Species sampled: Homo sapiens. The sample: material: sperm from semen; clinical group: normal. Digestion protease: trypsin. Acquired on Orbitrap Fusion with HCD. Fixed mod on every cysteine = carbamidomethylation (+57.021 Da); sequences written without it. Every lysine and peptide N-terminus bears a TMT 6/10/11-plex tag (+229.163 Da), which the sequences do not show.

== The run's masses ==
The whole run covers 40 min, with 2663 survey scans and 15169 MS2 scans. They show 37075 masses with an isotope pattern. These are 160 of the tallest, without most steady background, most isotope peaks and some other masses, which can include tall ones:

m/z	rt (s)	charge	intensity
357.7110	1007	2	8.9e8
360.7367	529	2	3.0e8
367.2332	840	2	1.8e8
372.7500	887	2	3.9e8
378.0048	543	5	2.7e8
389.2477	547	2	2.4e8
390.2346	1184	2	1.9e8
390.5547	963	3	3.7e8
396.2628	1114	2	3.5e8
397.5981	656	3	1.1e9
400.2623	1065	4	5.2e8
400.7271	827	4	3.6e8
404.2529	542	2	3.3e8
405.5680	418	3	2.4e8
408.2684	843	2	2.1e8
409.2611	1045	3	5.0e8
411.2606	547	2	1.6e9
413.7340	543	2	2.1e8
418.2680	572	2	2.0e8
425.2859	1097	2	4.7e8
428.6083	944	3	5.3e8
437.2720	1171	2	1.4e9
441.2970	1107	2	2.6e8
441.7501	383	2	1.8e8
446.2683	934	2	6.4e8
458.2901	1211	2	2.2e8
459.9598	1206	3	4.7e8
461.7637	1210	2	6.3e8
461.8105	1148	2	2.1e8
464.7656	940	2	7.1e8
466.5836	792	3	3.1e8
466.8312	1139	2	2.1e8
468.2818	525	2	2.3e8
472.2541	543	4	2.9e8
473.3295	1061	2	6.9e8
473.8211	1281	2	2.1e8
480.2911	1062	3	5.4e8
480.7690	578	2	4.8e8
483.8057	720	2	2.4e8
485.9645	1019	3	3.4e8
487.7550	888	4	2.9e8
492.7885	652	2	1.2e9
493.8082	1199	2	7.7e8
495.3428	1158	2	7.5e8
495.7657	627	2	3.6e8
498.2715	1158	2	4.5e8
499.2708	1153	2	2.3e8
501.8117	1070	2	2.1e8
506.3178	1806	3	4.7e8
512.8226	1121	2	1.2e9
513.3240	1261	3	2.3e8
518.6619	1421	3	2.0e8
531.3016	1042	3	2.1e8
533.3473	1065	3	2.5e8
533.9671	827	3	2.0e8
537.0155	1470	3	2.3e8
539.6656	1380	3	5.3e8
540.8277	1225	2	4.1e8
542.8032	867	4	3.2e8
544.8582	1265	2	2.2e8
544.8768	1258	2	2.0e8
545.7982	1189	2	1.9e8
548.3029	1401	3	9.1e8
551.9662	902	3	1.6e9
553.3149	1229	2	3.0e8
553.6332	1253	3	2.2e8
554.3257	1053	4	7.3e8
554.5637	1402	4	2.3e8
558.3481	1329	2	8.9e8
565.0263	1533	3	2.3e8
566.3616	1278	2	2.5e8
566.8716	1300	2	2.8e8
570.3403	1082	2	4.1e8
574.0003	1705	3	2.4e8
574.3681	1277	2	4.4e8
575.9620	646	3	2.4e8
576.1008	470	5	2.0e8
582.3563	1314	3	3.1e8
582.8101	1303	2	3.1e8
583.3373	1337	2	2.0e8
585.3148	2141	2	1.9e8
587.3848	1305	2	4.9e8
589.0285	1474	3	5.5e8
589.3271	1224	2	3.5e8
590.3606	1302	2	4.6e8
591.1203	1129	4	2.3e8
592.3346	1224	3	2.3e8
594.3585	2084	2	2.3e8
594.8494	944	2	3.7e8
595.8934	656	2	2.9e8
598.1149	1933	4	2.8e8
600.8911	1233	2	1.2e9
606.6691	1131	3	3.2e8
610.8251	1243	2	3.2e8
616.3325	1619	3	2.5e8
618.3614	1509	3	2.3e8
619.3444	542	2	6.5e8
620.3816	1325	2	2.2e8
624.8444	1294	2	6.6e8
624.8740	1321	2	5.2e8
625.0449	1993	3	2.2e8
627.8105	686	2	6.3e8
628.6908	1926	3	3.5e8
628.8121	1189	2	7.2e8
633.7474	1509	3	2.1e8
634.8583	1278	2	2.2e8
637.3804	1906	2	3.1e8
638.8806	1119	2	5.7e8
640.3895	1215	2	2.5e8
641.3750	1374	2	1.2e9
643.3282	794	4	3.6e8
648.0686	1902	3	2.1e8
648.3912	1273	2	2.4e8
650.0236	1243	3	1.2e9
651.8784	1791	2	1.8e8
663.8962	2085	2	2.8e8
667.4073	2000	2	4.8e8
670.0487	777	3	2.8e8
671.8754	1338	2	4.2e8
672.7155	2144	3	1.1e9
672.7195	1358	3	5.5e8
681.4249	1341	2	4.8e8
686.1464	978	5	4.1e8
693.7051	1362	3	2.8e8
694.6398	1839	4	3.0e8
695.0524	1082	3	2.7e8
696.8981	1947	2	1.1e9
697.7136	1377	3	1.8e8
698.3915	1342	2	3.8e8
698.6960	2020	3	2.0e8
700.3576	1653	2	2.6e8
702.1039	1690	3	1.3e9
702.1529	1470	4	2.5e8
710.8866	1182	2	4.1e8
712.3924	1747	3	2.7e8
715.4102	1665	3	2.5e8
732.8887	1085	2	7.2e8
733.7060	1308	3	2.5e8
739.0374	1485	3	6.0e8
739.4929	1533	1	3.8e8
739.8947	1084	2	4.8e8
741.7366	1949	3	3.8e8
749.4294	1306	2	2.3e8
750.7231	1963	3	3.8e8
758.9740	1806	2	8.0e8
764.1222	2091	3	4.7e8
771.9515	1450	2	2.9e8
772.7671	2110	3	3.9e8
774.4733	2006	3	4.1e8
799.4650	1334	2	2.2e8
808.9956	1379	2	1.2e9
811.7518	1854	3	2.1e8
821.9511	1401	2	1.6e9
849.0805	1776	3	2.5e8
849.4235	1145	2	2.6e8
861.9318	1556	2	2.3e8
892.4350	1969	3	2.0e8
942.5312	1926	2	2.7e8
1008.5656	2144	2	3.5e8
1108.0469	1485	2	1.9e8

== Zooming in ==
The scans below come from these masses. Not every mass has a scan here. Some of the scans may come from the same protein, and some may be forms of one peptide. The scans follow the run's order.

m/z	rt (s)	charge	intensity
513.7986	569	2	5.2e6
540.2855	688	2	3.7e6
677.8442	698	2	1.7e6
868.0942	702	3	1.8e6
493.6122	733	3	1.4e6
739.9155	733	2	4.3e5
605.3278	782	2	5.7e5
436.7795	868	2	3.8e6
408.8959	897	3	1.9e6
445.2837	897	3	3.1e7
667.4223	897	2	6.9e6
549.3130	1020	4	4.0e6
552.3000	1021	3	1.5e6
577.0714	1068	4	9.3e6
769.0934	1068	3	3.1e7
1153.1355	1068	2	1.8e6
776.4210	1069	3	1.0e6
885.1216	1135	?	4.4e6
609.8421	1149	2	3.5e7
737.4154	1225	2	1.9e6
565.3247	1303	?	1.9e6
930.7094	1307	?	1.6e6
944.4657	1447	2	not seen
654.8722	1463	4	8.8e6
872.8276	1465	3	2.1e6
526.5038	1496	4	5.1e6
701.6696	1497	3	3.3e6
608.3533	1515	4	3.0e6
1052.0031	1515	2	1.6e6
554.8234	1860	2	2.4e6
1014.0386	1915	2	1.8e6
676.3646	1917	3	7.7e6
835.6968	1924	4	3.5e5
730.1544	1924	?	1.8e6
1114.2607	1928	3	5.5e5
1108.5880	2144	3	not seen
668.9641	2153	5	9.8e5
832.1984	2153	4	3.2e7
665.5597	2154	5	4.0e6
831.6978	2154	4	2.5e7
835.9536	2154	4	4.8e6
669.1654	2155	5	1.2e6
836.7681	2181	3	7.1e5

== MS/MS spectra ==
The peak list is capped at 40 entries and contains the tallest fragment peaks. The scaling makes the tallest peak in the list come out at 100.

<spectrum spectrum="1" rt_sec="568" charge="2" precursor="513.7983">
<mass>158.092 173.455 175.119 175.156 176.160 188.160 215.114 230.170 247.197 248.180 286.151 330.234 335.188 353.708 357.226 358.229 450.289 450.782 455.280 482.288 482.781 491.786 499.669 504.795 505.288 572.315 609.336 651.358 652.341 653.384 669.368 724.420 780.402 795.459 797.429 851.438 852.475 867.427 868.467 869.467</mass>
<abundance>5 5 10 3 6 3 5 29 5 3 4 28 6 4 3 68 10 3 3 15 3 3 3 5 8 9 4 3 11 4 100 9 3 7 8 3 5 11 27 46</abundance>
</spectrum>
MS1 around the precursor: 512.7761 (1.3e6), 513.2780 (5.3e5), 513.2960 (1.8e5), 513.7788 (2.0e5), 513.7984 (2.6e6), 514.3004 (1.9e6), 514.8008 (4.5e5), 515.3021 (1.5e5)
Marked peaks: y(1)-NH3+ = 158.092, y(1)+ = 175.119, y(2)-NH3+ = 215.114, cleaved tag = 230.170, y(3)-NH3+ = 286.151, a(1)+ = 330.234, y(7)++ = 335.188, b(1)+ = 358.229, b(2)+ = 455.280, p-H2O++ = 504.795, p-NH3++ = 505.288, y(6)+ = 572.315, y(7)-H2O+ = 651.358, y(7)-NH3+ = 652.341, b(4)+ = 653.384, y(7)+ = 669.368, b(5)+ = 724.420, b(6)+ = 795.459, b(7)+ = 852.475
Call: QPPTAAGR
Estimated probability: 0.99

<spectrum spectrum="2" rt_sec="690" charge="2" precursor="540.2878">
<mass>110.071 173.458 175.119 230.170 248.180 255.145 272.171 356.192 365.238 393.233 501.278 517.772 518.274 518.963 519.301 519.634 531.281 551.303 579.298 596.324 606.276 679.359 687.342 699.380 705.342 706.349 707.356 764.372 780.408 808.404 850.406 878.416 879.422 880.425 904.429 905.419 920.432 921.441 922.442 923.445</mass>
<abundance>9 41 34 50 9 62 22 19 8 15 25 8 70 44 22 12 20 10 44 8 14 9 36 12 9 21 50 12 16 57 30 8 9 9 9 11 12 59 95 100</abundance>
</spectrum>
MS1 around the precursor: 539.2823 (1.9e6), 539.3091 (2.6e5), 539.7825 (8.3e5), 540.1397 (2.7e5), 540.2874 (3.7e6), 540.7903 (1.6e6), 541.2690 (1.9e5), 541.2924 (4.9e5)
Marked peaks: y(1)+ = 175.119, cleaved tag = 230.170, y(2)-NH3+ = 255.145, y(2)+ = 272.171, y(3)-NH3+ = 356.192, a(1)+ = 365.238, b(1)+ = 393.233, y(4)+ = 501.278, p-H2O++ = 531.281, a(3)+ = 551.303, b(3)+ = 579.298, a(4)+ = 679.359, y(6)+ = 687.342, b(4)+ = 707.356, a(5)+ = 780.408, b(5)+ = 808.404
Call: YGEQTPR
Estimated probability: 0.99

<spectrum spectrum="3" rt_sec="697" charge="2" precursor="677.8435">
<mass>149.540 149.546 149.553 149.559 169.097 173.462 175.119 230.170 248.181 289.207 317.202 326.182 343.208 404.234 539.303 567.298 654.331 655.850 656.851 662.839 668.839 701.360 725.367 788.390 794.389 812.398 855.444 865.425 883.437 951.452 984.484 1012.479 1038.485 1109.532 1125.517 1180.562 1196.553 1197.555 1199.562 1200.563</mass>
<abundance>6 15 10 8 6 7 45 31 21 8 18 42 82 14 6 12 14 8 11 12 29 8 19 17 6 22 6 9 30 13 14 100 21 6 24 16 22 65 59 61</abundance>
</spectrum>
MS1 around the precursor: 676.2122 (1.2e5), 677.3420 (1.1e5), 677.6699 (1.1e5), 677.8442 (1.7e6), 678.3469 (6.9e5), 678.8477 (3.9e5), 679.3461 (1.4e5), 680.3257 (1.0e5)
Marked peaks: int PA = 169.097, y(1)+ = 175.119, cleaved tag = 230.170, a(1)+ = 289.207, b(1)+ = 317.202, y(3)-NH3+ = 326.182, y(3)+ = 343.208, b(2)+ = 404.234, a(3)+ = 539.303, b(3)+ = 567.298, b(4)+ = 654.331, p-H2O++ = 668.839, y(7)+ = 701.360, b(5)+ = 725.367, y(8)+ = 788.390, b(6)-H2O+ = 794.389, b(6)+ = 812.398, a(7)+ = 855.444, b(7)-H2O+ = 865.425, b(7)+ = 883.437, y(9)+ = 951.452, a(8)+ = 984.484, b(8)+ = 1012.479, y(10)+ = 1038.485, b(9)+ = 1109.532, b(10)+ = 1180.562
Call: SSYSASAEPAR
Estimated probability: 0.99

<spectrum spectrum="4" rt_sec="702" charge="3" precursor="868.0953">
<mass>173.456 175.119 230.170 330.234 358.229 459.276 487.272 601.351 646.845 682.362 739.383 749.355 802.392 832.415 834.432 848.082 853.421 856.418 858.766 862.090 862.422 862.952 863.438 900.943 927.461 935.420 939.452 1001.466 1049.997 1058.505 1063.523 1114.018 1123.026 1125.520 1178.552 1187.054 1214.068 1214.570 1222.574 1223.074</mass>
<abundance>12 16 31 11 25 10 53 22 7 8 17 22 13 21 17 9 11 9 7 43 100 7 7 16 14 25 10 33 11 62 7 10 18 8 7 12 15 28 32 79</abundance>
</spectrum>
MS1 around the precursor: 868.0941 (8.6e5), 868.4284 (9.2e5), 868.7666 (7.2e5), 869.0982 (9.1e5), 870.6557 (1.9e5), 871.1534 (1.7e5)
Marked peaks: nothing assigned
Call: no confident match

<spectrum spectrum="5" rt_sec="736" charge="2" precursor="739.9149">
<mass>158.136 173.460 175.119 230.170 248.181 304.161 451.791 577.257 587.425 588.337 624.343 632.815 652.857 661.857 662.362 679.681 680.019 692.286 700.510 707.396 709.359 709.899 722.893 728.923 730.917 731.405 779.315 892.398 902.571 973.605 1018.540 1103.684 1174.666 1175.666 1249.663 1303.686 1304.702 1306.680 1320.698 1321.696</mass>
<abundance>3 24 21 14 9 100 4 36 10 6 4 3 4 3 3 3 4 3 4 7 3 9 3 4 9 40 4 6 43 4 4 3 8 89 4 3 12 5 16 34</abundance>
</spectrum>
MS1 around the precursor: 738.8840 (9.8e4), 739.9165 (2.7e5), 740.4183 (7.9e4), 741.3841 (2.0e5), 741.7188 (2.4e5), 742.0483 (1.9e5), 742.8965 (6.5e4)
Marked peaks: y(1)+ = 175.119, cleaved tag = 230.170, y(2)+ = 304.161, b(4)++ = 451.791, y(5)+ = 577.257, b(1)+ = 587.425, b(7)++ = 588.337, b(8)++ = 652.857, y(6)+ = 692.286, b(2)+ = 700.510, p-NH3++ = 731.405, y(7)+ = 779.315, y(8)+ = 892.398, b(4)+ = 902.571, b(5)+ = 973.605, b(7)+ = 1175.666, b(8)+ = 1304.702
Call: KLSDASDER
Estimated probability: 0.99

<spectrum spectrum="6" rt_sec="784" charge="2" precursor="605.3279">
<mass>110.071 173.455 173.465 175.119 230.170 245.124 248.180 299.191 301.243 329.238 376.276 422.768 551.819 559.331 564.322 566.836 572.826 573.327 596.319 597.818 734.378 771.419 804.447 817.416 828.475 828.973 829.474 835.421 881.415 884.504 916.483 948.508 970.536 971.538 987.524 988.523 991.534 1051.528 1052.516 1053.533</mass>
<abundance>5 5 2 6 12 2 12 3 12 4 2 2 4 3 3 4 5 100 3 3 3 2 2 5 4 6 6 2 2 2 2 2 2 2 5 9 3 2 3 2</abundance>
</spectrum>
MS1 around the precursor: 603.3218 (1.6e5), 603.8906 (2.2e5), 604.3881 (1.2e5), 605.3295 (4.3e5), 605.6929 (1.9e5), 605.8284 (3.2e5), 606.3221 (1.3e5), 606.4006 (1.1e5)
Marked peaks: y(1)+ = 175.119, cleaved tag = 230.170, y(2)-NH3+ = 245.124, a(1)+ = 301.243, b(1)+ = 329.238, p-CH4SO++ = 573.327, p-H2O++ = 596.319, y(8)+ = 734.378, b(7)-CH4SO+ = 771.419, y(9)-CH4SO+ = 817.416, b(7)+ = 835.421, y(9)+ = 881.415, b(8)-CH4SO+ = 884.504, b(8)+ = 948.508, b(9)-CH4SO+ = 971.538
Call: VM(+15.99)GSGSALSR
Estimated probability: 0.99

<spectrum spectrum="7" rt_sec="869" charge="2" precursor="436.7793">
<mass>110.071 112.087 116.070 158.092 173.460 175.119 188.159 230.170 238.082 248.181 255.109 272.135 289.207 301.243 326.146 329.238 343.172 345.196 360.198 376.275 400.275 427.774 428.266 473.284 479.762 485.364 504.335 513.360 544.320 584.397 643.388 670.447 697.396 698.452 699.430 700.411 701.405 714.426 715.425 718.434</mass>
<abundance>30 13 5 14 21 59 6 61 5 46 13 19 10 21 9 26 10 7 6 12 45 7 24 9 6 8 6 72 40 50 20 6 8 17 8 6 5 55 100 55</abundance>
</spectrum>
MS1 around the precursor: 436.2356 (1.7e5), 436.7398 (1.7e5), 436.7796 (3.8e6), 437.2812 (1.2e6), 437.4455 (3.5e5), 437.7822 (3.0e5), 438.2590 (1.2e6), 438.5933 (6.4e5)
Marked peaks: imm R-NH3 = 112.087, y(1)-NH3+ = 158.092, y(1)+ = 175.119, cleaved tag = 230.170, y(3)-NH3+ = 272.135, y(4)-NH3+ = 343.172, y(4)+ = 360.198, b(2)+ = 400.275, p-H2O++ = 427.774, p-NH3++ = 428.266, y(5)+ = 473.284, a(3)+ = 485.364, b(3)+ = 513.360, b(4)+ = 584.397
Call: GLLAGGR
Estimated probability: 0.90

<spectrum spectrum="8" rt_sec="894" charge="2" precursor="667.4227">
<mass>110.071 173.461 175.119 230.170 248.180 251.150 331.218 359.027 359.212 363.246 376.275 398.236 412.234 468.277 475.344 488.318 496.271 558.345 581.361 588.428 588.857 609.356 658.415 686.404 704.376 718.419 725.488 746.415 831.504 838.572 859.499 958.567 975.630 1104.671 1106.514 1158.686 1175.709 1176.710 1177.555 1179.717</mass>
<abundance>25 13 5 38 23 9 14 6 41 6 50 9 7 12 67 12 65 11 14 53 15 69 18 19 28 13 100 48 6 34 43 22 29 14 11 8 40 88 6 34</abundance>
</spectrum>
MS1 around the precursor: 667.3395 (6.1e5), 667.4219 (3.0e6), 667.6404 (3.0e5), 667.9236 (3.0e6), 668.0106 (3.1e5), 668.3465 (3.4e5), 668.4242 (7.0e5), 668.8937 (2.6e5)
Marked peaks: imm H = 110.071, cleaved tag = 230.170, int HL = 251.150, a(1)+ = 331.218, b(1)+ = 359.212, y(4)++ = 363.246, y(1)+ = 376.275, a(2)+ = 468.277, y(2)+ = 475.344, y(6)++ = 488.318, b(2)+ = 496.271, a(3)+ = 581.361, y(3)+ = 588.428, b(3)+ = 609.356, p-H2O++ = 658.415, a(4)+ = 718.419, y(4)+ = 725.488, b(4)+ = 746.415, a(5)+ = 831.504, y(5)+ = 838.572, b(5)+ = 859.499, b(6)+ = 958.567, y(6)+ = 975.630
Call: EHLHIVK
Estimated probability: 0.99
Further peaks fit a co-eluting peptide: TVQQHAGETDPVTTMR, charge 3, m/z 667.34; its peaks: y(1)+ = 175.119, b(3)+ = 558.345, b(4)+ = 686.404, y(6)+ = 704.376, y(10)+ = 1106.514, y(11)+ = 1177.555

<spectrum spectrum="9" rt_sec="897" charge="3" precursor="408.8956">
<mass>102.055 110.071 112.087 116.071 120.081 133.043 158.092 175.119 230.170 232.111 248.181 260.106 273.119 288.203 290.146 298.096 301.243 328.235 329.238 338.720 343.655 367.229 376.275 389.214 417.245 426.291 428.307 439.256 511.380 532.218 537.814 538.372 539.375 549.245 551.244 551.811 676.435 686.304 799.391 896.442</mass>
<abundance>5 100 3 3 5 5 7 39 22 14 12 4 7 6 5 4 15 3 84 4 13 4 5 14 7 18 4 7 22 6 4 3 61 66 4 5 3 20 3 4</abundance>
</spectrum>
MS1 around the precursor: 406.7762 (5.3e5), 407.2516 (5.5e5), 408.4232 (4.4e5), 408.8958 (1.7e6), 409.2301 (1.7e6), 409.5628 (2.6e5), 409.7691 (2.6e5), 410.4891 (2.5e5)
Marked peaks: imm H = 110.071, imm R-NH3 = 112.087, imm C(cam) = 133.043, y(1)-NH3+ = 158.092, y(1)+ = 175.119, cleaved tag = 230.170, int CV-CO = 232.111, int CV = 260.106, y(2)-NH3+ = 273.119, y(2)+ = 290.146, int HC = 298.096, a(1)+ = 301.243, b(1)+ = 329.238, b(4)++ = 338.720, y(5)++ = 343.655, y(3)+ = 389.214, b(2)+ = 426.291, a(3)+ = 511.380, y(4)-NH3+ = 532.218, b(3)+ = 539.375, y(4)+ = 549.245, b(4)+ = 676.435, y(5)+ = 686.304, y(6)+ = 799.391, y(7)+ = 896.442
Call: VPLHCVDR
Estimated probability: 0.99

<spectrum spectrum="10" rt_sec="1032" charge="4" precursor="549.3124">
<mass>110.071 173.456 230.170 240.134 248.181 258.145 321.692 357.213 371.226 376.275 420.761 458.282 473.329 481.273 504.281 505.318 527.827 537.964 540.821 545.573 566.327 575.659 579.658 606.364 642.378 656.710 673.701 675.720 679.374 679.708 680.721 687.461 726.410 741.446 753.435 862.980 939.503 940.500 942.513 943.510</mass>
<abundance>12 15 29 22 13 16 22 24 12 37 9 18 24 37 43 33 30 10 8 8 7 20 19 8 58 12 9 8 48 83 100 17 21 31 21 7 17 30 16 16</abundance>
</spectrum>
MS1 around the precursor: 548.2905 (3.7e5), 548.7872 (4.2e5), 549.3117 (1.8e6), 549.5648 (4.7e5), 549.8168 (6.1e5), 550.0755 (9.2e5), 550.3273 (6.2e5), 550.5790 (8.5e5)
Marked peaks: cleaved tag = 230.170, y(1)+ = 376.275, b(2)+ = 458.282, b(8)+++ = 481.273, y(2)+ = 505.318, y(10)+++ = 579.658, y(3)+ = 606.364, y(8)++ = 726.410, y(4)+ = 753.435
Call: VEERPEKDFTEK
Estimated probability: 0.99

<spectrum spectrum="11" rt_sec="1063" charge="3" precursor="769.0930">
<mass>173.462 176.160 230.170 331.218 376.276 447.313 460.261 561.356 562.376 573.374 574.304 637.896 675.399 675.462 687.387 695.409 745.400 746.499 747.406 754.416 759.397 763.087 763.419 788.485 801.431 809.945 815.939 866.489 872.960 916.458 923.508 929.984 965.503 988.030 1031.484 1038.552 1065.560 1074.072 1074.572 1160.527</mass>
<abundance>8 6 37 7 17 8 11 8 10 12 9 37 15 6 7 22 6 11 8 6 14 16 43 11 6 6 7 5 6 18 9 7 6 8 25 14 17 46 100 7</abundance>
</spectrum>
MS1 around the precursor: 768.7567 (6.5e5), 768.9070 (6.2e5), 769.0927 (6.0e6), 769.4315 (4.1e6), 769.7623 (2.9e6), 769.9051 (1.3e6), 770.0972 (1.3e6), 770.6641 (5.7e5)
Marked peaks: cleaved tag = 230.170, b(1)+ = 331.218, y(1)+ = 376.276, y(2)+ = 447.313, b(2)+ = 460.261, y(3)+ = 561.356, y(6)++ = 573.374, b(3)+ = 574.304, y(7)++ = 637.896, y(4)+ = 675.399, b(4)+ = 687.387, y(8)++ = 695.409, b(9)++ = 759.397, p-H2O+++ = 763.087, p-NH3+++ = 763.419, y(5)+ = 788.485, b(5)+ = 801.431, y(10)++ = 809.945, b(10)++ = 815.939, y(11)++ = 866.489, b(11)++ = 872.960, b(6)+ = 916.458, y(12)++ = 923.508, b(12)++ = 929.984, b(13)++ = 965.503, y(13)++ = 988.030, b(7)+ = 1031.484, b(8)+ = 1160.527
Call: TENLNDDEKLNNAK
Estimated probability: 0.99

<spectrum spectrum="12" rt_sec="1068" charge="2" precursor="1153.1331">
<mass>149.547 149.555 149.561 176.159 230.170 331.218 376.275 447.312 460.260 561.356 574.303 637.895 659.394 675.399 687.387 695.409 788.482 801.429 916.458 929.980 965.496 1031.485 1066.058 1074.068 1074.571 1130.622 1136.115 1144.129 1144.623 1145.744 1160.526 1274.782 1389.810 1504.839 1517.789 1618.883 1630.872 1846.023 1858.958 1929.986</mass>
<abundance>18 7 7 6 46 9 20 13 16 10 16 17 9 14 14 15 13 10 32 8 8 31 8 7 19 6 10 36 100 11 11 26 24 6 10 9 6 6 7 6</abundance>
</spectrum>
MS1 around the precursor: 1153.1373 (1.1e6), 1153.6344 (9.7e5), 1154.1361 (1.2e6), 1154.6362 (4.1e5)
Same neutral mass as scan 11, in a different charge state and at about the same time. Shared peaks include that scan's b(13)++, y(1)+, y(2)+, y(3)+, y(4)+, y(5)+, y(7)++ and y(8)++.
Marked peaks: cleaved tag = 230.170, b(1)+ = 331.218, y(1)+ = 376.275, y(2)+ = 447.312, b(2)+ = 460.260, y(3)+ = 561.356, b(3)+ = 574.303, y(7)++ = 637.895, a(4)+ = 659.394, y(4)+ = 675.399, b(4)+ = 687.387, y(8)++ = 695.409, y(5)+ = 788.482, b(5)+ = 801.429, b(6)+ = 916.458, b(12)++ = 929.980, b(13)++ = 965.496, b(7)+ = 1031.485, p-H2O++ = 1144.129, p-NH3++ = 1144.623, y(6)+ = 1145.744, b(8)+ = 1160.526, y(7)+ = 1274.782, y(8)+ = 1389.810, y(9)+ = 1504.839, b(9)+ = 1517.789, y(10)+ = 1618.883, b(10)+ = 1630.872, b(12)+ = 1858.958, b(13)+ = 1929.986
Call: TENLNDDEKLNNAK
Estimated probability: 0.99

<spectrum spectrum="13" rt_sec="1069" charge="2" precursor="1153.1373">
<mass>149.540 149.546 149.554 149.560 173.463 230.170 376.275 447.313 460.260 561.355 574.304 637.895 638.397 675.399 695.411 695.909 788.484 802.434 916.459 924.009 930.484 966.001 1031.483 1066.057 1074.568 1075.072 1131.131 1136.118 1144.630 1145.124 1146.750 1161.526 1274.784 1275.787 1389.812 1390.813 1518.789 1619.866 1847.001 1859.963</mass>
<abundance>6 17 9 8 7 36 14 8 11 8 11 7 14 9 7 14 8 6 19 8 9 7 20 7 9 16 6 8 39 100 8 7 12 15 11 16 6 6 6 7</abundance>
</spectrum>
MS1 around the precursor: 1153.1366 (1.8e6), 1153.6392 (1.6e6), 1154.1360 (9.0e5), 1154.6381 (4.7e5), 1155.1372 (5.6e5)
Same neutral mass as scan 11, at another charge and at about the same time. Shared peaks include scan 11's b(7)+, y(1)+, y(2)+, y(3)+, y(4)+, y(5)+, y(7)++ and y(8)++.
Marked peaks: cleaved tag = 230.170, y(1)+ = 376.275, y(2)+ = 447.313, b(2)+ = 460.260, y(3)+ = 561.355, b(3)+ = 574.304, y(7)++ = 637.895, y(4)+ = 675.399, y(8)++ = 695.411, y(5)+ = 788.484, b(6)+ = 916.459, b(7)+ = 1031.483, p-NH3++ = 1144.630, p-NH3++ isotope = 1145.124, y(7)+ = 1274.784, y(7)+ isotope = 1275.787, y(8)+ = 1389.812, y(8)+ isotope = 1390.813
Call: TENLNDDEKLNNAK
Estimated probability: 0.99

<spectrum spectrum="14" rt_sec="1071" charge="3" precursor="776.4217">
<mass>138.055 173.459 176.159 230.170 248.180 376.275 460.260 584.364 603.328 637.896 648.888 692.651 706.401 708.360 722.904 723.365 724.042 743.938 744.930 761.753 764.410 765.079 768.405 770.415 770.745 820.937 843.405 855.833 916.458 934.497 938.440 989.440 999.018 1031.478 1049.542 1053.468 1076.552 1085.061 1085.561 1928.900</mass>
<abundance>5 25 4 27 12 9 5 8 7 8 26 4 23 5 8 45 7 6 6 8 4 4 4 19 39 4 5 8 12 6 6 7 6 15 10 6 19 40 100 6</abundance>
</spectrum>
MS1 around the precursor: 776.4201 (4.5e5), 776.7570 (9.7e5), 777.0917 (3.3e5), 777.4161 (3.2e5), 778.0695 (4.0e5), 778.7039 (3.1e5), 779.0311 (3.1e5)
Marked peaks: cleaved tag = 230.170, y(1)+ = 376.275, b(2)+ = 460.260, y(7)++ = 648.888, y(8)++ = 706.401, p-H2O+++ = 770.415, p-NH3+++ = 770.745, y(10)++ = 820.937, b(6)+ = 916.458, y(12)++ = 934.497, y(13)++ = 999.018, b(7)+ = 1031.478
Call: TENLNDDEKLNNAK with a sodium ion in place of a proton (+21.982 Da) (unlocalised)
Estimated probability: 0.40
Not ruled out: another sequence or form (0.60)

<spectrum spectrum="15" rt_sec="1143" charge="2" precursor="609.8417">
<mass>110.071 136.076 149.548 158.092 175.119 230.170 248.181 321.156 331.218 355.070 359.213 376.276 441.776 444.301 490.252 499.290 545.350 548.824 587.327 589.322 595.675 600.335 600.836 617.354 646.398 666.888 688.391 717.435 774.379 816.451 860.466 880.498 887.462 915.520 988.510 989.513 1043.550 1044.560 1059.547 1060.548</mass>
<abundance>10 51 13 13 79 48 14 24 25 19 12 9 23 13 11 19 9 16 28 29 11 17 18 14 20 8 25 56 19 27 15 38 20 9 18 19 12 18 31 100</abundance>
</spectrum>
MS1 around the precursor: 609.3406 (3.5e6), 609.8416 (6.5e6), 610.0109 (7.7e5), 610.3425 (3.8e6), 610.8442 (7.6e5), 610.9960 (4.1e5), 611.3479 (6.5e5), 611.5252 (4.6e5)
Marked peaks: y(1)-NH3+ = 158.092, y(1)+ = 175.119, cleaved tag = 230.170, a(1)+ = 331.218, b(1)+ = 359.213, b(2)+ = 490.252, b(3)+ = 589.322, p-H2O++ = 600.836, b(4)+ = 688.391, b(5)+ = 816.451, y(7)+ = 860.466, b(6)+ = 915.520, b(7)+ = 1044.560
Call: EMVVQVER
Estimated probability: 0.95

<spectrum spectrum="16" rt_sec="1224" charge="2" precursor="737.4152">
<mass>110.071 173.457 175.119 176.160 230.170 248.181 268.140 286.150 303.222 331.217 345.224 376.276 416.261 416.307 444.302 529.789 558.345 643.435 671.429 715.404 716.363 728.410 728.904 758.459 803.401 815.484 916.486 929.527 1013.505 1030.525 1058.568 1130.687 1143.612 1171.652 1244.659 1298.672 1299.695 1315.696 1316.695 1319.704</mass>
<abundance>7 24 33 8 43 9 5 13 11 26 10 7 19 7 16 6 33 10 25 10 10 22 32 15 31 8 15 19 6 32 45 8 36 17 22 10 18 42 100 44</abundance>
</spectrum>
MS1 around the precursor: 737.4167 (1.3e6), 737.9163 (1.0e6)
Marked peaks: y(1)+ = 175.119, cleaved tag = 230.170, y(2)-NH3+ = 286.150, a(1)+ = 303.222, b(1)+ = 331.217, y(3)+ = 416.261, a(2)+ = 416.307, b(2)+ = 444.302, b(3)+ = 558.345, a(4)+ = 643.435, b(4)+ = 671.429, y(6)+ = 716.363, p-H2O++ = 728.410, p-NH3++ = 728.904, b(5)+ = 758.459, y(7)+ = 803.401, b(6)+ = 815.484, y(8)+ = 916.486, b(7)+ = 929.527, y(9)-NH3+ = 1013.505, y(9)+ = 1030.525, b(8)+ = 1058.568, y(10)+ = 1143.612, b(9)+ = 1171.652
Call: TLNISGNEIQR
Estimated probability: 0.99

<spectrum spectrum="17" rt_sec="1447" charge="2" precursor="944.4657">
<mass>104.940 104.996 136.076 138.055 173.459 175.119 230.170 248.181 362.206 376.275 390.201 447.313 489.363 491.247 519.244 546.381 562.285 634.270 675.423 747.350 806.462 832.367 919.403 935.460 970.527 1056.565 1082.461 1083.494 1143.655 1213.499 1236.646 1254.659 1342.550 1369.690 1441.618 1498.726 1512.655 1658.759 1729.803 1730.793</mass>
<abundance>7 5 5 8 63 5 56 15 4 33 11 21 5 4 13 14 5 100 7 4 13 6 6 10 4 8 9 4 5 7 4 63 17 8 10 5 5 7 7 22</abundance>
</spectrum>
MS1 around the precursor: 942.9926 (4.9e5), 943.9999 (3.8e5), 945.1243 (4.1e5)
Marked peaks: imm Y = 136.076, cleaved tag = 230.170, a(1)+ = 362.206, y(1)+ = 376.275, b(1)+ = 390.201, y(2)+ = 447.313, a(2)+ = 491.247, b(2)+ = 519.244, y(3)+ = 546.381, b(3)+ = 634.270, y(4)+ = 675.423, y(5)+ = 806.462, b(5)+ = 832.367, b(6)+ = 919.403, p-H2O++ = 935.460, y(7)+ = 1056.565, b(7)+ = 1082.461, b(8)+ = 1213.499, y(9)-H2O+ = 1236.646, y(9)+ = 1254.659, b(9)+ = 1342.550, y(10)+ = 1369.690, b(10)+ = 1441.618, y(11)+ = 1498.726, b(11)+ = 1512.655
Call: CEDPTSYMEVAK
Estimated probability: 0.99

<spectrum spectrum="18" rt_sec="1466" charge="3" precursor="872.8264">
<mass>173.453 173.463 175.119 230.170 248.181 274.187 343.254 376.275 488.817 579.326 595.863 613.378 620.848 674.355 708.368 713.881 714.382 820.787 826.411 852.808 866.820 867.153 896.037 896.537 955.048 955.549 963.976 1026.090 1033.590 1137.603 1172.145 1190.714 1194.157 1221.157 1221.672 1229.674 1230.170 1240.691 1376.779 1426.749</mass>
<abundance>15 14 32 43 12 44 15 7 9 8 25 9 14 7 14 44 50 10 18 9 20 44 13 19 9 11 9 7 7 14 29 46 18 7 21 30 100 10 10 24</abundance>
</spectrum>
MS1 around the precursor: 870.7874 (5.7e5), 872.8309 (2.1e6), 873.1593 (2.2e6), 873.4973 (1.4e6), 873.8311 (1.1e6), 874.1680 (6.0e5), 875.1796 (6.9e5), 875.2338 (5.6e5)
Marked peaks: y(1)+ = 175.119, cleaved tag = 230.170, y(2)+ = 274.187, b(1)+ = 343.254, b(4)++ = 488.817, b(6)++ = 595.863, y(8)++ = 620.848, y(10)++ = 713.881, y(10)++ isotope = 714.382, y(6)+ = 826.411, p-H2O+++ = 866.820, p-NH3+++ = 867.153, b(10)++ = 896.037, b(10)++ isotope = 896.537, b(12)++ = 1026.090, y(15)++ = 1137.603, b(14)++ = 1172.145, b(6)+ = 1190.714, b(15)++ = 1221.672, y(8)+ = 1240.691, b(8)+ = 1376.779, y(10)+ = 1426.749
Call: LFKEVDGEGKPYYEVR
Estimated probability: 0.99

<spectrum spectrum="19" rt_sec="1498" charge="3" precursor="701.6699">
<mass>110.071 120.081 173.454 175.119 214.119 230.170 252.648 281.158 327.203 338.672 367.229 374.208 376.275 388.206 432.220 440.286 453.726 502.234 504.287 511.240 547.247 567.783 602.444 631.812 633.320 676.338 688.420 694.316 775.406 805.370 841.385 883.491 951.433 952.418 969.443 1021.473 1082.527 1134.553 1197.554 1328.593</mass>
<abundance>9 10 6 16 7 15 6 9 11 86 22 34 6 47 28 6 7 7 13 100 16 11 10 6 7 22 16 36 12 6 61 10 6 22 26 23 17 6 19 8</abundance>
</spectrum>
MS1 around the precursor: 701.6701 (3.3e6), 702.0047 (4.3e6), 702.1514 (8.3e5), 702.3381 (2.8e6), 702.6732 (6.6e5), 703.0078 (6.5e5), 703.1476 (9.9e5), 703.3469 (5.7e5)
Marked peaks: imm H = 110.071, imm F = 120.081, y(1)+ = 175.119, cleaved tag = 230.170, b(2)++ = 252.648, b(3)++ = 281.158, b(4)++ = 338.672, b(1)+ = 367.229, b(5)++ = 388.206, y(3)+ = 432.220, b(6)++ = 453.726, b(7)-H2O++ = 502.234, b(2)+ = 504.287, b(7)++ = 511.240, y(4)+ = 547.247, b(8)++ = 567.783, b(9)++ = 631.812, b(4)+ = 676.338, y(5)+ = 694.316, b(5)+ = 775.406, y(6)+ = 841.385, y(7)-H2O+ = 951.433, y(7)-NH3+ = 952.418, y(7)+ = 969.443, b(7)+ = 1021.473, y(8)+ = 1082.527, b(8)+ = 1134.553, y(9)+ = 1197.554, y(10)+ = 1328.593
Call: HHGDVMDLQFFDQER
Estimated probability: 0.99

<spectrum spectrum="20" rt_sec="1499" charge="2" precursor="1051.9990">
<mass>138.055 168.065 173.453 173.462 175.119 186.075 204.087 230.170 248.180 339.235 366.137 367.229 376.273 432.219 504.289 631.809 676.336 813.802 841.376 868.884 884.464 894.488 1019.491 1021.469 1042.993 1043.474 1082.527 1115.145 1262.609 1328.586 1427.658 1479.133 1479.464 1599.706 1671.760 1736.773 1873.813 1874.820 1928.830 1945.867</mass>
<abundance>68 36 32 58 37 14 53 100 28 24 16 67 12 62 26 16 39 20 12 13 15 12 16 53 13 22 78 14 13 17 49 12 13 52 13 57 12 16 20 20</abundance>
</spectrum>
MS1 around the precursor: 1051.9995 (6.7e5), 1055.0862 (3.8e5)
The same neutral mass as scan 19, at another charge and at about the same time. The peaks in common include that scan's b(4)+, b(7)+, b(9)++, y(1)+, y(3)+, y(6)+, y(8)+ and y(10)+.
Marked peaks: y(1)+ = 175.119, cleaved tag = 230.170, a(1)+ = 339.235, b(1)+ = 367.229, y(3)+ = 432.219, b(2)+ = 504.289, b(9)++ = 631.809, b(4)+ = 676.336, y(6)+ = 841.376, y(14)++ = 868.884, b(7)+ = 1021.469, p-H2O++ = 1042.993, p-NH3++ = 1043.474, y(8)+ = 1082.527, b(9)+ = 1262.609, y(10)+ = 1328.586, y(11)+ = 1427.658, y(13)+ = 1599.706, b(12)+ = 1671.760, y(14)+ = 1736.773
Call: HHGDVMDLQFFDQER
Estimated probability: 0.99

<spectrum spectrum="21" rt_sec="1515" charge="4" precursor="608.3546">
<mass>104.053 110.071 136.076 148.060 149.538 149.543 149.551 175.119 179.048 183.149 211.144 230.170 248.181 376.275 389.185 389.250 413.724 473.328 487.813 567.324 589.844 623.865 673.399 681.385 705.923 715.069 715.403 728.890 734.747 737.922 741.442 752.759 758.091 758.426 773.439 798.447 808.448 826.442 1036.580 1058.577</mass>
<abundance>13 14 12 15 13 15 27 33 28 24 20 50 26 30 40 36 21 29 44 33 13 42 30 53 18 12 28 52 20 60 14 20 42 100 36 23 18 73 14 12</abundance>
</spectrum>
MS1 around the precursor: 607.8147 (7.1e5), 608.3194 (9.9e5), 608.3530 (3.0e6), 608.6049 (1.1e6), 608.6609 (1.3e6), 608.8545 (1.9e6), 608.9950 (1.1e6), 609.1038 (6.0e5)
Marked peaks: imm Y = 136.076, y(1)+ = 175.119, cleaved tag = 230.170, y(3)+ = 389.250, y(6)++ = 487.813, b(6)++ = 589.844, b(11)+++ = 681.385, b(12)+++ = 715.069, b(12)+++ isotope = 715.403, b(8)++ = 728.890, b(13)+++ = 752.759
Call: FKVEESYDLKDTLR
Estimated probability: 0.90

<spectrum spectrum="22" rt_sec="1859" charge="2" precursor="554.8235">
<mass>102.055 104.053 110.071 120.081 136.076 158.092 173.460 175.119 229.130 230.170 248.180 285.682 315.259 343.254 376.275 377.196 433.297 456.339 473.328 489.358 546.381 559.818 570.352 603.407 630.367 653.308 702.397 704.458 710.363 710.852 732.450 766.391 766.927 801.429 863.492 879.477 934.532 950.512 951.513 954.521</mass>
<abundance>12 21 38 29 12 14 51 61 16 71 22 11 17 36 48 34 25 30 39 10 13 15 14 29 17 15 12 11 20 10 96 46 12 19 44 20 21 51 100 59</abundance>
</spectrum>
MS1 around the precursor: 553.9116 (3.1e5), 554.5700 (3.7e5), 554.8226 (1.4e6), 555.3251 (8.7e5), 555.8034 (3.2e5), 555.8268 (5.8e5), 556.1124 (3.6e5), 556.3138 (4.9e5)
Marked peaks: imm E = 102.055, imm M = 104.053, imm F = 120.081, y(1)-NH3+ = 158.092, y(1)+ = 175.119, y(2)-NH3+ = 229.130, cleaved tag = 230.170, a(1)+ = 315.259, b(1)+ = 343.254, y(3)+ = 377.196, b(2)+ = 456.339, b(3)+ = 603.407, y(5)+ = 653.308, a(4)+ = 704.458, b(4)+ = 732.450, y(6)+ = 766.391, b(5)+ = 863.492, b(6)+ = 934.532
Call: LLFEMAR
Estimated probability: 0.99

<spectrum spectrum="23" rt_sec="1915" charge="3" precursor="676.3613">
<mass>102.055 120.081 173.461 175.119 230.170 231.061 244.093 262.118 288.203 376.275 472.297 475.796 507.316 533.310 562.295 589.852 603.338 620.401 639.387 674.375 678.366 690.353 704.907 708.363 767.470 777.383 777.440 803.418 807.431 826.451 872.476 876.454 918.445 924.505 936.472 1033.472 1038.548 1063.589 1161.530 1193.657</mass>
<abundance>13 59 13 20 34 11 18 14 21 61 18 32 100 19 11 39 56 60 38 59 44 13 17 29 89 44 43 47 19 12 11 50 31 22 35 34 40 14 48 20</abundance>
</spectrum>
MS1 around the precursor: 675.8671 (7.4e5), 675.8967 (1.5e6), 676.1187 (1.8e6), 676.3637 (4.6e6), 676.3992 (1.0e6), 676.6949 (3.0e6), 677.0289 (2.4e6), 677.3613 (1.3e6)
Marked peaks: imm E = 102.055, imm F = 120.081, cleaved tag = 230.170, int DD = 231.061, int DQ = 244.093, y(1)+ = 376.275, b(2)+ = 472.297, y(2)+ = 507.316, b(3)+ = 603.338, y(3)+ = 620.401, b(4)+ = 674.375, y(4)+ = 767.470, b(5)+ = 803.418, b(6)+ = 918.445, b(7)+ = 1033.472, b(8)+ = 1161.530
Call: EIMAEDDQVFLMK
Estimated probability: 0.99

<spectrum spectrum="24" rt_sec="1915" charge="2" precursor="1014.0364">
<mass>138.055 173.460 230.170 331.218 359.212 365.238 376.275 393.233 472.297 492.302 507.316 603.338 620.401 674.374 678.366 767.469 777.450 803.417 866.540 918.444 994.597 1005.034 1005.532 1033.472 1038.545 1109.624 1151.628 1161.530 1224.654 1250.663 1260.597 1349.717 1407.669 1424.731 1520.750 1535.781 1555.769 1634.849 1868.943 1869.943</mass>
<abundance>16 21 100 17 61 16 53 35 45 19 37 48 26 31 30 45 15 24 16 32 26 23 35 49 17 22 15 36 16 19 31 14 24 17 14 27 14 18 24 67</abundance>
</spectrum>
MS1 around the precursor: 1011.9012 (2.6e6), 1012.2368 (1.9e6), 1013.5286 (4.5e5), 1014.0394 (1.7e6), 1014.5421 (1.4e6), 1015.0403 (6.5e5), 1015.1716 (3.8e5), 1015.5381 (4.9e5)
The same neutral mass as scan 23, in a different charge state and at about the same time. The peaks in common include that scan's b(5)+, b(6)+, b(7)+, b(8)+, y(1)+, y(2)+, y(3)+ and y(4)+.
Marked peaks: cleaved tag = 230.170, a(1)+ = 331.218, b(1)+ = 359.212, y(1)+ = 376.275, b(2)+ = 472.297, y(2)+ = 507.316, b(3)+ = 603.338, y(3)+ = 620.401, b(4)+ = 674.374, y(4)+ = 767.469, b(5)+ = 803.417, y(5)+ = 866.540, b(6)+ = 918.444, y(6)+ = 994.597, p-H2O++ = 1005.034, p-H2O++ isotope = 1005.532, b(7)+ = 1033.472, y(7)+ = 1109.624, b(8)+ = 1161.530, y(8)+ = 1224.654, b(9)+ = 1260.597, b(10)+ = 1407.669, y(10)+ = 1424.731, b(11)+ = 1520.750, y(11)+ = 1555.769
Call: EIMAEDDQVFLMK
Estimated probability: 0.99

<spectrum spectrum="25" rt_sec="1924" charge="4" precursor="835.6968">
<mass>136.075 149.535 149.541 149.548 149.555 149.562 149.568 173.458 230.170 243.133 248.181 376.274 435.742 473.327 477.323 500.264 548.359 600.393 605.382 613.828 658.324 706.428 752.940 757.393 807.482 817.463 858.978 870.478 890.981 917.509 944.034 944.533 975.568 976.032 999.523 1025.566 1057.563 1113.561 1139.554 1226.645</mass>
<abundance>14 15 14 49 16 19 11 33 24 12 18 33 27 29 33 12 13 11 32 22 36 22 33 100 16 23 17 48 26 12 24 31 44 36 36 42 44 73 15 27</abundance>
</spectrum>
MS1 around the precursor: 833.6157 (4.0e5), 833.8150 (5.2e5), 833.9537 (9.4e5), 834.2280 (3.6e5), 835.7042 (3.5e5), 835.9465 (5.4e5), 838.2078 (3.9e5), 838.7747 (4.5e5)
Marked peaks: imm Y = 136.075, cleaved tag = 230.170, int LE = 243.133, y(1)+ = 376.274, y(2)+ = 477.323, y(3)+ = 548.359, y(4)+ = 605.382, b(4)+ = 658.324, y(5)+ = 706.428, y(11)++ = 752.940, b(5)+ = 757.393, y(6)+ = 807.482, y(12)++ = 817.463, y(13)-CH4SO++ = 858.978, b(6)+ = 870.478, y(13)++ = 890.981, y(15)-CH4SO++ = 944.034, y(15)-CH4SO++ isotope = 944.533, y(8)+ = 975.568, y(15)++ = 976.032, b(7)+ = 999.523, y(16)-CH4SO++ = 1025.566, y(16)++ = 1057.563, b(8)+ = 1113.561, b(9)+ = 1226.645
Call: SPDEVLENIYGLM(+15.99)EGKDPATTGATK
Estimated probability: 0.99

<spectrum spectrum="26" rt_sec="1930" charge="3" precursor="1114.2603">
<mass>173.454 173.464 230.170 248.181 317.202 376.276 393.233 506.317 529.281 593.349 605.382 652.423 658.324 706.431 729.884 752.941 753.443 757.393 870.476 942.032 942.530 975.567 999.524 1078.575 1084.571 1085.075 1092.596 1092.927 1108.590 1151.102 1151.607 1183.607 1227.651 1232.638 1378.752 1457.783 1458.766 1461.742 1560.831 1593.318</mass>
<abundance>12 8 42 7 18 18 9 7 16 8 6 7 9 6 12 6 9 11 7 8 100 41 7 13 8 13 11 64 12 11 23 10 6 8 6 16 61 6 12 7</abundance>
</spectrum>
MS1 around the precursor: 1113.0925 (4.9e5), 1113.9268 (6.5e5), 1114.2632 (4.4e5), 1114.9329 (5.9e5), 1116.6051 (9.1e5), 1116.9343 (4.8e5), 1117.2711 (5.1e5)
Marked peaks: cleaved tag = 230.170, b(1)+ = 317.202, y(1)+ = 376.276, b(3)+ = 529.281, y(4)+ = 605.382, b(4)+ = 658.324, y(5)+ = 706.431, y(11)++ = 752.941, y(11)++ isotope = 753.443, b(5)+ = 757.393, b(6)+ = 870.476, y(8)+ = 975.567, b(7)+ = 999.524, p-CH4SO+++ = 1092.596, p-CH4SO+++ isotope = 1092.927
Call: SPDEVLENIYGLM(+15.99)EGKDPATTGATK with an M+1 precursor
Estimated probability: 0.75
Not ruled out: SPDEVLEN(+0.98)IYGLM(+15.99)EGKDPATTGATK (0.10)
Either deamidation, or the instrument picked a heavier isotope.

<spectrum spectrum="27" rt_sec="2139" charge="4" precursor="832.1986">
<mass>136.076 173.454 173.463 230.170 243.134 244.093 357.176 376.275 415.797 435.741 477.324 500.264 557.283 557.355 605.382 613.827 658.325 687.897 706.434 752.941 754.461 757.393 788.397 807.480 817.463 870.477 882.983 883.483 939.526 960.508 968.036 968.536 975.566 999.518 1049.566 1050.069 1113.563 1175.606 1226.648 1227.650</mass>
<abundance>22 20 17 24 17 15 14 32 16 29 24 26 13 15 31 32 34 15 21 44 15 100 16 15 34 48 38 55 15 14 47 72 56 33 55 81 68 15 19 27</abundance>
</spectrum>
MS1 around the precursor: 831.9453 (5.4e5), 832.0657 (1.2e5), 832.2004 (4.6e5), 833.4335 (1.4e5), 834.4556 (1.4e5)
Marked peaks: imm Y = 136.076, cleaved tag = 230.170, int LE = 243.134, int EN = 244.093, int LEN = 357.176, y(1)+ = 376.275, y(2)+ = 477.324, y(4)+ = 605.382, b(4)+ = 658.325, y(5)+ = 706.434, y(11)++ = 752.941, b(5)+ = 757.393, y(6)+ = 807.480, y(12)++ = 817.463, b(6)+ = 870.477, y(13)++ = 882.983, y(13)++ isotope = 883.483, y(14)++ = 939.526, y(15)++ = 968.036, y(15)++ isotope = 968.536, y(8)+ = 975.566, b(7)+ = 999.518, y(16)++ = 1049.566, y(16)++ isotope = 1050.069, b(8)+ = 1113.563, b(9)+ = 1226.648, y(19)++ = 1227.650
Call: SPDEVLENIYGLMEGKDPATTGATK with an M+2 precursor
Estimated probability: 0.99

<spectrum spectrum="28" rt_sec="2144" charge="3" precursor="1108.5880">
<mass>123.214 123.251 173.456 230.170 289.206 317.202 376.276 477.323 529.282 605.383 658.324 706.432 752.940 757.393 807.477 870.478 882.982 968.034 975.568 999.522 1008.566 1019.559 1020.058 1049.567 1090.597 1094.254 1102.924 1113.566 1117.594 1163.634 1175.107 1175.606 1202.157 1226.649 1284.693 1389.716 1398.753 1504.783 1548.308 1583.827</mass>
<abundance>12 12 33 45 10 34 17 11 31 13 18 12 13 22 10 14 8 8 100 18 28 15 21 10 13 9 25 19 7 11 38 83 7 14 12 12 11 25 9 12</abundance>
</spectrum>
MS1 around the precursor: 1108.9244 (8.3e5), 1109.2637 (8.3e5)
Compared with scan 25, the neutral mass is about 16.02 Da lighter. Shared peaks include that scan's b(9)+, y(1)+, y(2)+, y(4)+, y(5)+, y(6)+, y(8)+ and y(11)++. Moved by the same mass, divided by the ion's charge: that scan's y(13)++ to 882.982, y(15)++ to 968.034, y(16)++ to 1049.567.
Marked peaks: cleaved tag = 230.170, a(1)+ = 289.206, b(1)+ = 317.202, y(1)+ = 376.276, y(2)+ = 477.323, b(3)+ = 529.282, y(4)+ = 605.383, b(4)+ = 658.324, y(5)+ = 706.432, y(11)++ = 752.940, b(5)+ = 757.393, y(6)+ = 807.477, b(6)+ = 870.478, y(13)++ = 882.982, y(15)++ = 968.034, y(8)+ = 975.568, b(7)+ = 999.522, y(16)++ = 1049.567, y(9)+ = 1090.597, p-NH3+++ = 1102.924, b(8)+ = 1113.566, b(16)++ = 1117.594, b(17)++ = 1175.107, b(17)++ isotope = 1175.606, b(9)+ = 1226.649, b(10)+ = 1389.716
Call: SPDEVLENIYGLMEGKDPATTGATK
Estimated probability: 0.90

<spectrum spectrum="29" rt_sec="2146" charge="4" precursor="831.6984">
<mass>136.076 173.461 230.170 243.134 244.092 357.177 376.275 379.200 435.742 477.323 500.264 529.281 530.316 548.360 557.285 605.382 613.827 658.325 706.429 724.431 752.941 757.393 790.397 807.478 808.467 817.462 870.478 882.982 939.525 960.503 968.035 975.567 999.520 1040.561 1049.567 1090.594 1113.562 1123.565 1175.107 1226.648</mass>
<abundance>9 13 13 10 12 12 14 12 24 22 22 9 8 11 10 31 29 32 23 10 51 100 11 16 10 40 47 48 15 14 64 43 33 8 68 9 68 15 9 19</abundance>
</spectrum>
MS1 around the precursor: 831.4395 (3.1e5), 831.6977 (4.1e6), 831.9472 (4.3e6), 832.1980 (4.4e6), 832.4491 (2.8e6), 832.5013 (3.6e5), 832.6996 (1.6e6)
Same neutral mass as scan 28, at another charge and at about the same time. The peaks in common include scan 28's y(5)+, y(6)+, y(8)+, y(9)+, y(11)++, y(13)++, y(15)++ and y(16)++.
Marked peaks: imm Y = 136.076, cleaved tag = 230.170, int LE = 243.134, int EN = 244.092, int LEN = 357.177, y(1)+ = 376.275, y(2)+ = 477.323, b(3)+ = 529.281, int GKD = 530.316, y(3)+ = 548.360, y(4)+ = 605.382, b(4)+ = 658.325, y(5)+ = 706.429, y(10)++ = 724.431, y(11)++ = 752.941, b(5)+ = 757.393, y(6)+ = 807.478, y(12)++ = 817.462, b(6)+ = 870.478, y(13)++ = 882.982, y(14)++ = 939.525, y(15)++ = 968.035, y(8)+ = 975.567, b(7)+ = 999.520, y(16)-H2O++ = 1040.561, y(16)++ = 1049.567, y(9)+ = 1090.594, b(8)+ = 1113.562, b(17)++ = 1175.107, b(9)+ = 1226.648
Call: SPDEVLENIYGLMEGKDPATTGATK
Estimated probability: 0.99

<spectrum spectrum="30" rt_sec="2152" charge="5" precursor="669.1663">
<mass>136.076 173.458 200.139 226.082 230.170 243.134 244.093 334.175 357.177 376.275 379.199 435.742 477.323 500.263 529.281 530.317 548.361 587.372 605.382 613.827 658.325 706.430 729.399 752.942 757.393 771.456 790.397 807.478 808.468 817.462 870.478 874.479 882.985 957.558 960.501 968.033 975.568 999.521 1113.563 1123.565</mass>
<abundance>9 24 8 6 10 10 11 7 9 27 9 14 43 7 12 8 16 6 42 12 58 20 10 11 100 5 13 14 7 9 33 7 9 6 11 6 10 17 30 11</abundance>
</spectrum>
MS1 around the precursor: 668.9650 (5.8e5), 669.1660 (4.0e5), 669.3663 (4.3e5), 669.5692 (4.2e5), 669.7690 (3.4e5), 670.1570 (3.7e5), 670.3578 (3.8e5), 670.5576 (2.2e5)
Marked peaks: imm Y = 136.076, int EN-H2O = 226.082, cleaved tag = 230.170, int LE = 243.134, int EN = 244.093, int IYG = 334.175, int LEN = 357.177, y(1)+ = 376.275, y(2)+ = 477.323, b(3)+ = 529.281, int GKD = 530.317, y(3)+ = 548.361, y(4)-H2O+ = 587.372, y(4)+ = 605.382, b(4)+ = 658.325, y(5)+ = 706.430, a(5)+ = 729.399, y(11)++ = 752.942, b(5)+ = 757.393, y(6)+ = 807.478, y(12)++ = 817.462, b(6)+ = 870.478, y(8)-H2O+ = 957.558, y(8)+ = 975.568, b(7)+ = 999.521, b(8)+ = 1113.563
Call: SPDEVLENIYGLM(+15.99)EGKDPATTGATK with an M+2 precursor
Estimated probability: 0.90

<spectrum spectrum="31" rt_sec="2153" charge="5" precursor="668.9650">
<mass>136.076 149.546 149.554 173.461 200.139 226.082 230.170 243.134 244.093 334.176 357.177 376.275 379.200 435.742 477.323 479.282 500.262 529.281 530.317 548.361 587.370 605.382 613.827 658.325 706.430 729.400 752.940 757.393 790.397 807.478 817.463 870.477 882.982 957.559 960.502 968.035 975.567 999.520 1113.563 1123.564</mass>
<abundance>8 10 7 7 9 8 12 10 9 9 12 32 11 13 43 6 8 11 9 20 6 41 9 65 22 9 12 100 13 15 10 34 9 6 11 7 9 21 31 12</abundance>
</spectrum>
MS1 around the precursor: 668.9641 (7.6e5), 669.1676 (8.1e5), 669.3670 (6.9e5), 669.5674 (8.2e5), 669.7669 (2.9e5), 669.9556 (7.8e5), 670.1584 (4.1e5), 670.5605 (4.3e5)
Marked peaks: imm Y = 136.076, int EN-H2O = 226.082, cleaved tag = 230.170, int LE = 243.134, int EN = 244.093, int IYG = 334.176, int LEN = 357.177, y(1)+ = 376.275, y(2)+ = 477.323, y(8)-H2O++ = 479.282, b(3)+ = 529.281, int GKD = 530.317, y(3)+ = 548.361, y(4)-H2O+ = 587.370, y(4)+ = 605.382, b(4)+ = 658.325, y(5)+ = 706.430, a(5)+ = 729.400, y(11)++ = 752.940, b(5)+ = 757.393, y(6)+ = 807.478, y(12)++ = 817.463, b(6)+ = 870.477, y(8)-H2O+ = 957.559, y(8)+ = 975.567, b(7)+ = 999.520, b(8)+ = 1113.563
Call: SPDEVLENIYGLM(+15.99)EGKDPATTGATK with an M+1 precursor
Estimated probability: 0.90

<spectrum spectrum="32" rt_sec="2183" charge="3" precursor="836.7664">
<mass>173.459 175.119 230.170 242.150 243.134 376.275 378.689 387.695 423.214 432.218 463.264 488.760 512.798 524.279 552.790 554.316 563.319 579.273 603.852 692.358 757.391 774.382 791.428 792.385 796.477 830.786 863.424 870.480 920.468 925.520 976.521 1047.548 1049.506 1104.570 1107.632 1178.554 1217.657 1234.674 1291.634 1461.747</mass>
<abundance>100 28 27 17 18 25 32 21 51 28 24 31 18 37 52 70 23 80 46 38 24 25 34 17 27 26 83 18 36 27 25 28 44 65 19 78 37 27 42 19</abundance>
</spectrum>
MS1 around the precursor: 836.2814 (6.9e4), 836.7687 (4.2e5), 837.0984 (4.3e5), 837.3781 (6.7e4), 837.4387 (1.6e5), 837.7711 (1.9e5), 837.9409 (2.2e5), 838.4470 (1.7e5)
Marked peaks: y(1)+ = 175.119, cleaved tag = 230.170, int LAG = 242.150, int LE = 243.134, y(5)+ = 579.273, y(6)+ = 692.358, b(6)-H2O+ = 774.382, y(7)+ = 791.428, b(6)+ = 792.385, b(7)+ = 863.424, y(8)+ = 920.468, b(8)+ = 976.521, b(9)+ = 1047.548, y(9)+ = 1049.506, b(10)+ = 1104.570, y(10)+ = 1178.554, b(11)+ = 1217.657, y(11)+ = 1291.634, y(13)+ = 1461.747
Call: SSEATSALAGLLEEEVLSTTDR
Estimated probability: 0.99

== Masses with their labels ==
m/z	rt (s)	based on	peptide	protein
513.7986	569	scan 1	QPPTAAGR	DYNC1LI1
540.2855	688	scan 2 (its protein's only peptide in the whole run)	YGEQTPR	SPATA31H1 (rests on one peptide)
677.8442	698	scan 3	SSYSASAEPAR	MECR
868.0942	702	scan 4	unknown	-
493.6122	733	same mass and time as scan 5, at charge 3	KLSDASDER	FAM91A1
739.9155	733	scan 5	KLSDASDER	FAM91A1
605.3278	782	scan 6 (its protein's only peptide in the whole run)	VM(+15.99)GSGSALSR	SHPK (rests on one peptide)
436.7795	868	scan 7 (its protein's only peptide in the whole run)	GLLAGGR	RIC8B (rests on one peptide)
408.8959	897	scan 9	VPLHCVDR	NUP43
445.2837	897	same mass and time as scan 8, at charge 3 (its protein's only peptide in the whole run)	EHLHIVK	LMAN1 (rests on one peptide)
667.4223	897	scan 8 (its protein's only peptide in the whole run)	EHLHIVK	LMAN1 (rests on one peptide)
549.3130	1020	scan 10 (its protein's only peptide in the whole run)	VEERPEKDFTEK	LRRFIP1 (rests on one peptide)
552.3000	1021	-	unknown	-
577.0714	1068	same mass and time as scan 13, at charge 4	TENLNDDEKLNNAK	LCP1
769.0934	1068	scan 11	TENLNDDEKLNNAK	LCP1
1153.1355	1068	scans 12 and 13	TENLNDDEKLNNAK	LCP1
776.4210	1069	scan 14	TENLNDDEKLNNAK with a sodium ion in place of a proton (+21.982 Da); the site is not settled (only a guess)	LCP1, if the peptide is right
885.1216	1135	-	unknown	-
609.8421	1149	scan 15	EMVVQVER	AKAP12
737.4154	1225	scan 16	TLNISGNEIQR	LRSAM1
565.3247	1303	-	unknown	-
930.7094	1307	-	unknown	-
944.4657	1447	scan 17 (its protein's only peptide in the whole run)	CEDPTSYMEVAK	SLC30A1 (rests on one peptide)
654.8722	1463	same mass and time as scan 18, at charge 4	LFKEVDGEGKPYYEVR	DPP3
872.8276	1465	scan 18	LFKEVDGEGKPYYEVR	DPP3
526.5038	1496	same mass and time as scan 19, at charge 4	HHGDVMDLQFFDQER	NUP43
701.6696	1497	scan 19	HHGDVMDLQFFDQER	NUP43
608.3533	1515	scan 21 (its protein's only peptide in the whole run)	FKVEESYDLKDTLR	SERPINB3 (rests on one peptide)
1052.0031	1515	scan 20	HHGDVMDLQFFDQER	NUP43
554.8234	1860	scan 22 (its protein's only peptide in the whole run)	LLFEMAR	KATNAL1 (or a close relative) (rests on one peptide)
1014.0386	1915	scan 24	EIMAEDDQVFLMK	DYNC1LI1
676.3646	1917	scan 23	EIMAEDDQVFLMK	DYNC1LI1
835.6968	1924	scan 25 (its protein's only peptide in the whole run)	SPDEVLENIYGLM(+15.99)EGKDPATTGATK	TPPP2 (rests on one peptide)
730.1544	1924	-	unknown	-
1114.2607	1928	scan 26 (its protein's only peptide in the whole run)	SPDEVLENIYGLM(+15.99)EGKDPATTGATK with an M+1 precursor (uncertain)	TPPP2 (rests on one peptide)
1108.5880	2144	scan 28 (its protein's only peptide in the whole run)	SPDEVLENIYGLMEGKDPATTGATK	TPPP2 (rests on one peptide)
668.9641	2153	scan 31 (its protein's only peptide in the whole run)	SPDEVLENIYGLM(+15.99)EGKDPATTGATK with an M+1 precursor	TPPP2 (rests on one peptide)
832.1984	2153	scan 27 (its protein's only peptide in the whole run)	SPDEVLENIYGLMEGKDPATTGATK with an M+2 precursor	TPPP2 (rests on one peptide)
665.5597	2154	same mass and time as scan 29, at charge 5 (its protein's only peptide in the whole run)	SPDEVLENIYGLMEGKDPATTGATK	TPPP2 (rests on one peptide)
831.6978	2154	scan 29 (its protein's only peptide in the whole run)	SPDEVLENIYGLMEGKDPATTGATK	TPPP2 (rests on one peptide)
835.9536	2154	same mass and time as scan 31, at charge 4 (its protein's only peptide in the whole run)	SPDEVLENIYGLM(+15.99)EGKDPATTGATK with an M+1 precursor	TPPP2 (rests on one peptide)
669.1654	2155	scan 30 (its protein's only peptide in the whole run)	SPDEVLENIYGLM(+15.99)EGKDPATTGATK with an M+2 precursor	TPPP2 (rests on one peptide)
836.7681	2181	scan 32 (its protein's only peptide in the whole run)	SSEATSALAGLLEEEVLSTTDR	WDR35 (rests on one peptide)

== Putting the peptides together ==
- Scans 1, 23 and 24: 2 peptides of Cytoplasmic dynein 1 light intermediate chain 1 (DYNC1LI1, Q9Y6G9). These scans cover residues 366-378 and 386-393 of its 523 residues.
- Scans 9, 19 and 20: 2 peptides of Nucleoporin Nup43 (NUP43, Q8NFH3). These scans cover residues 73-87 and 218-225 of its 380 residues.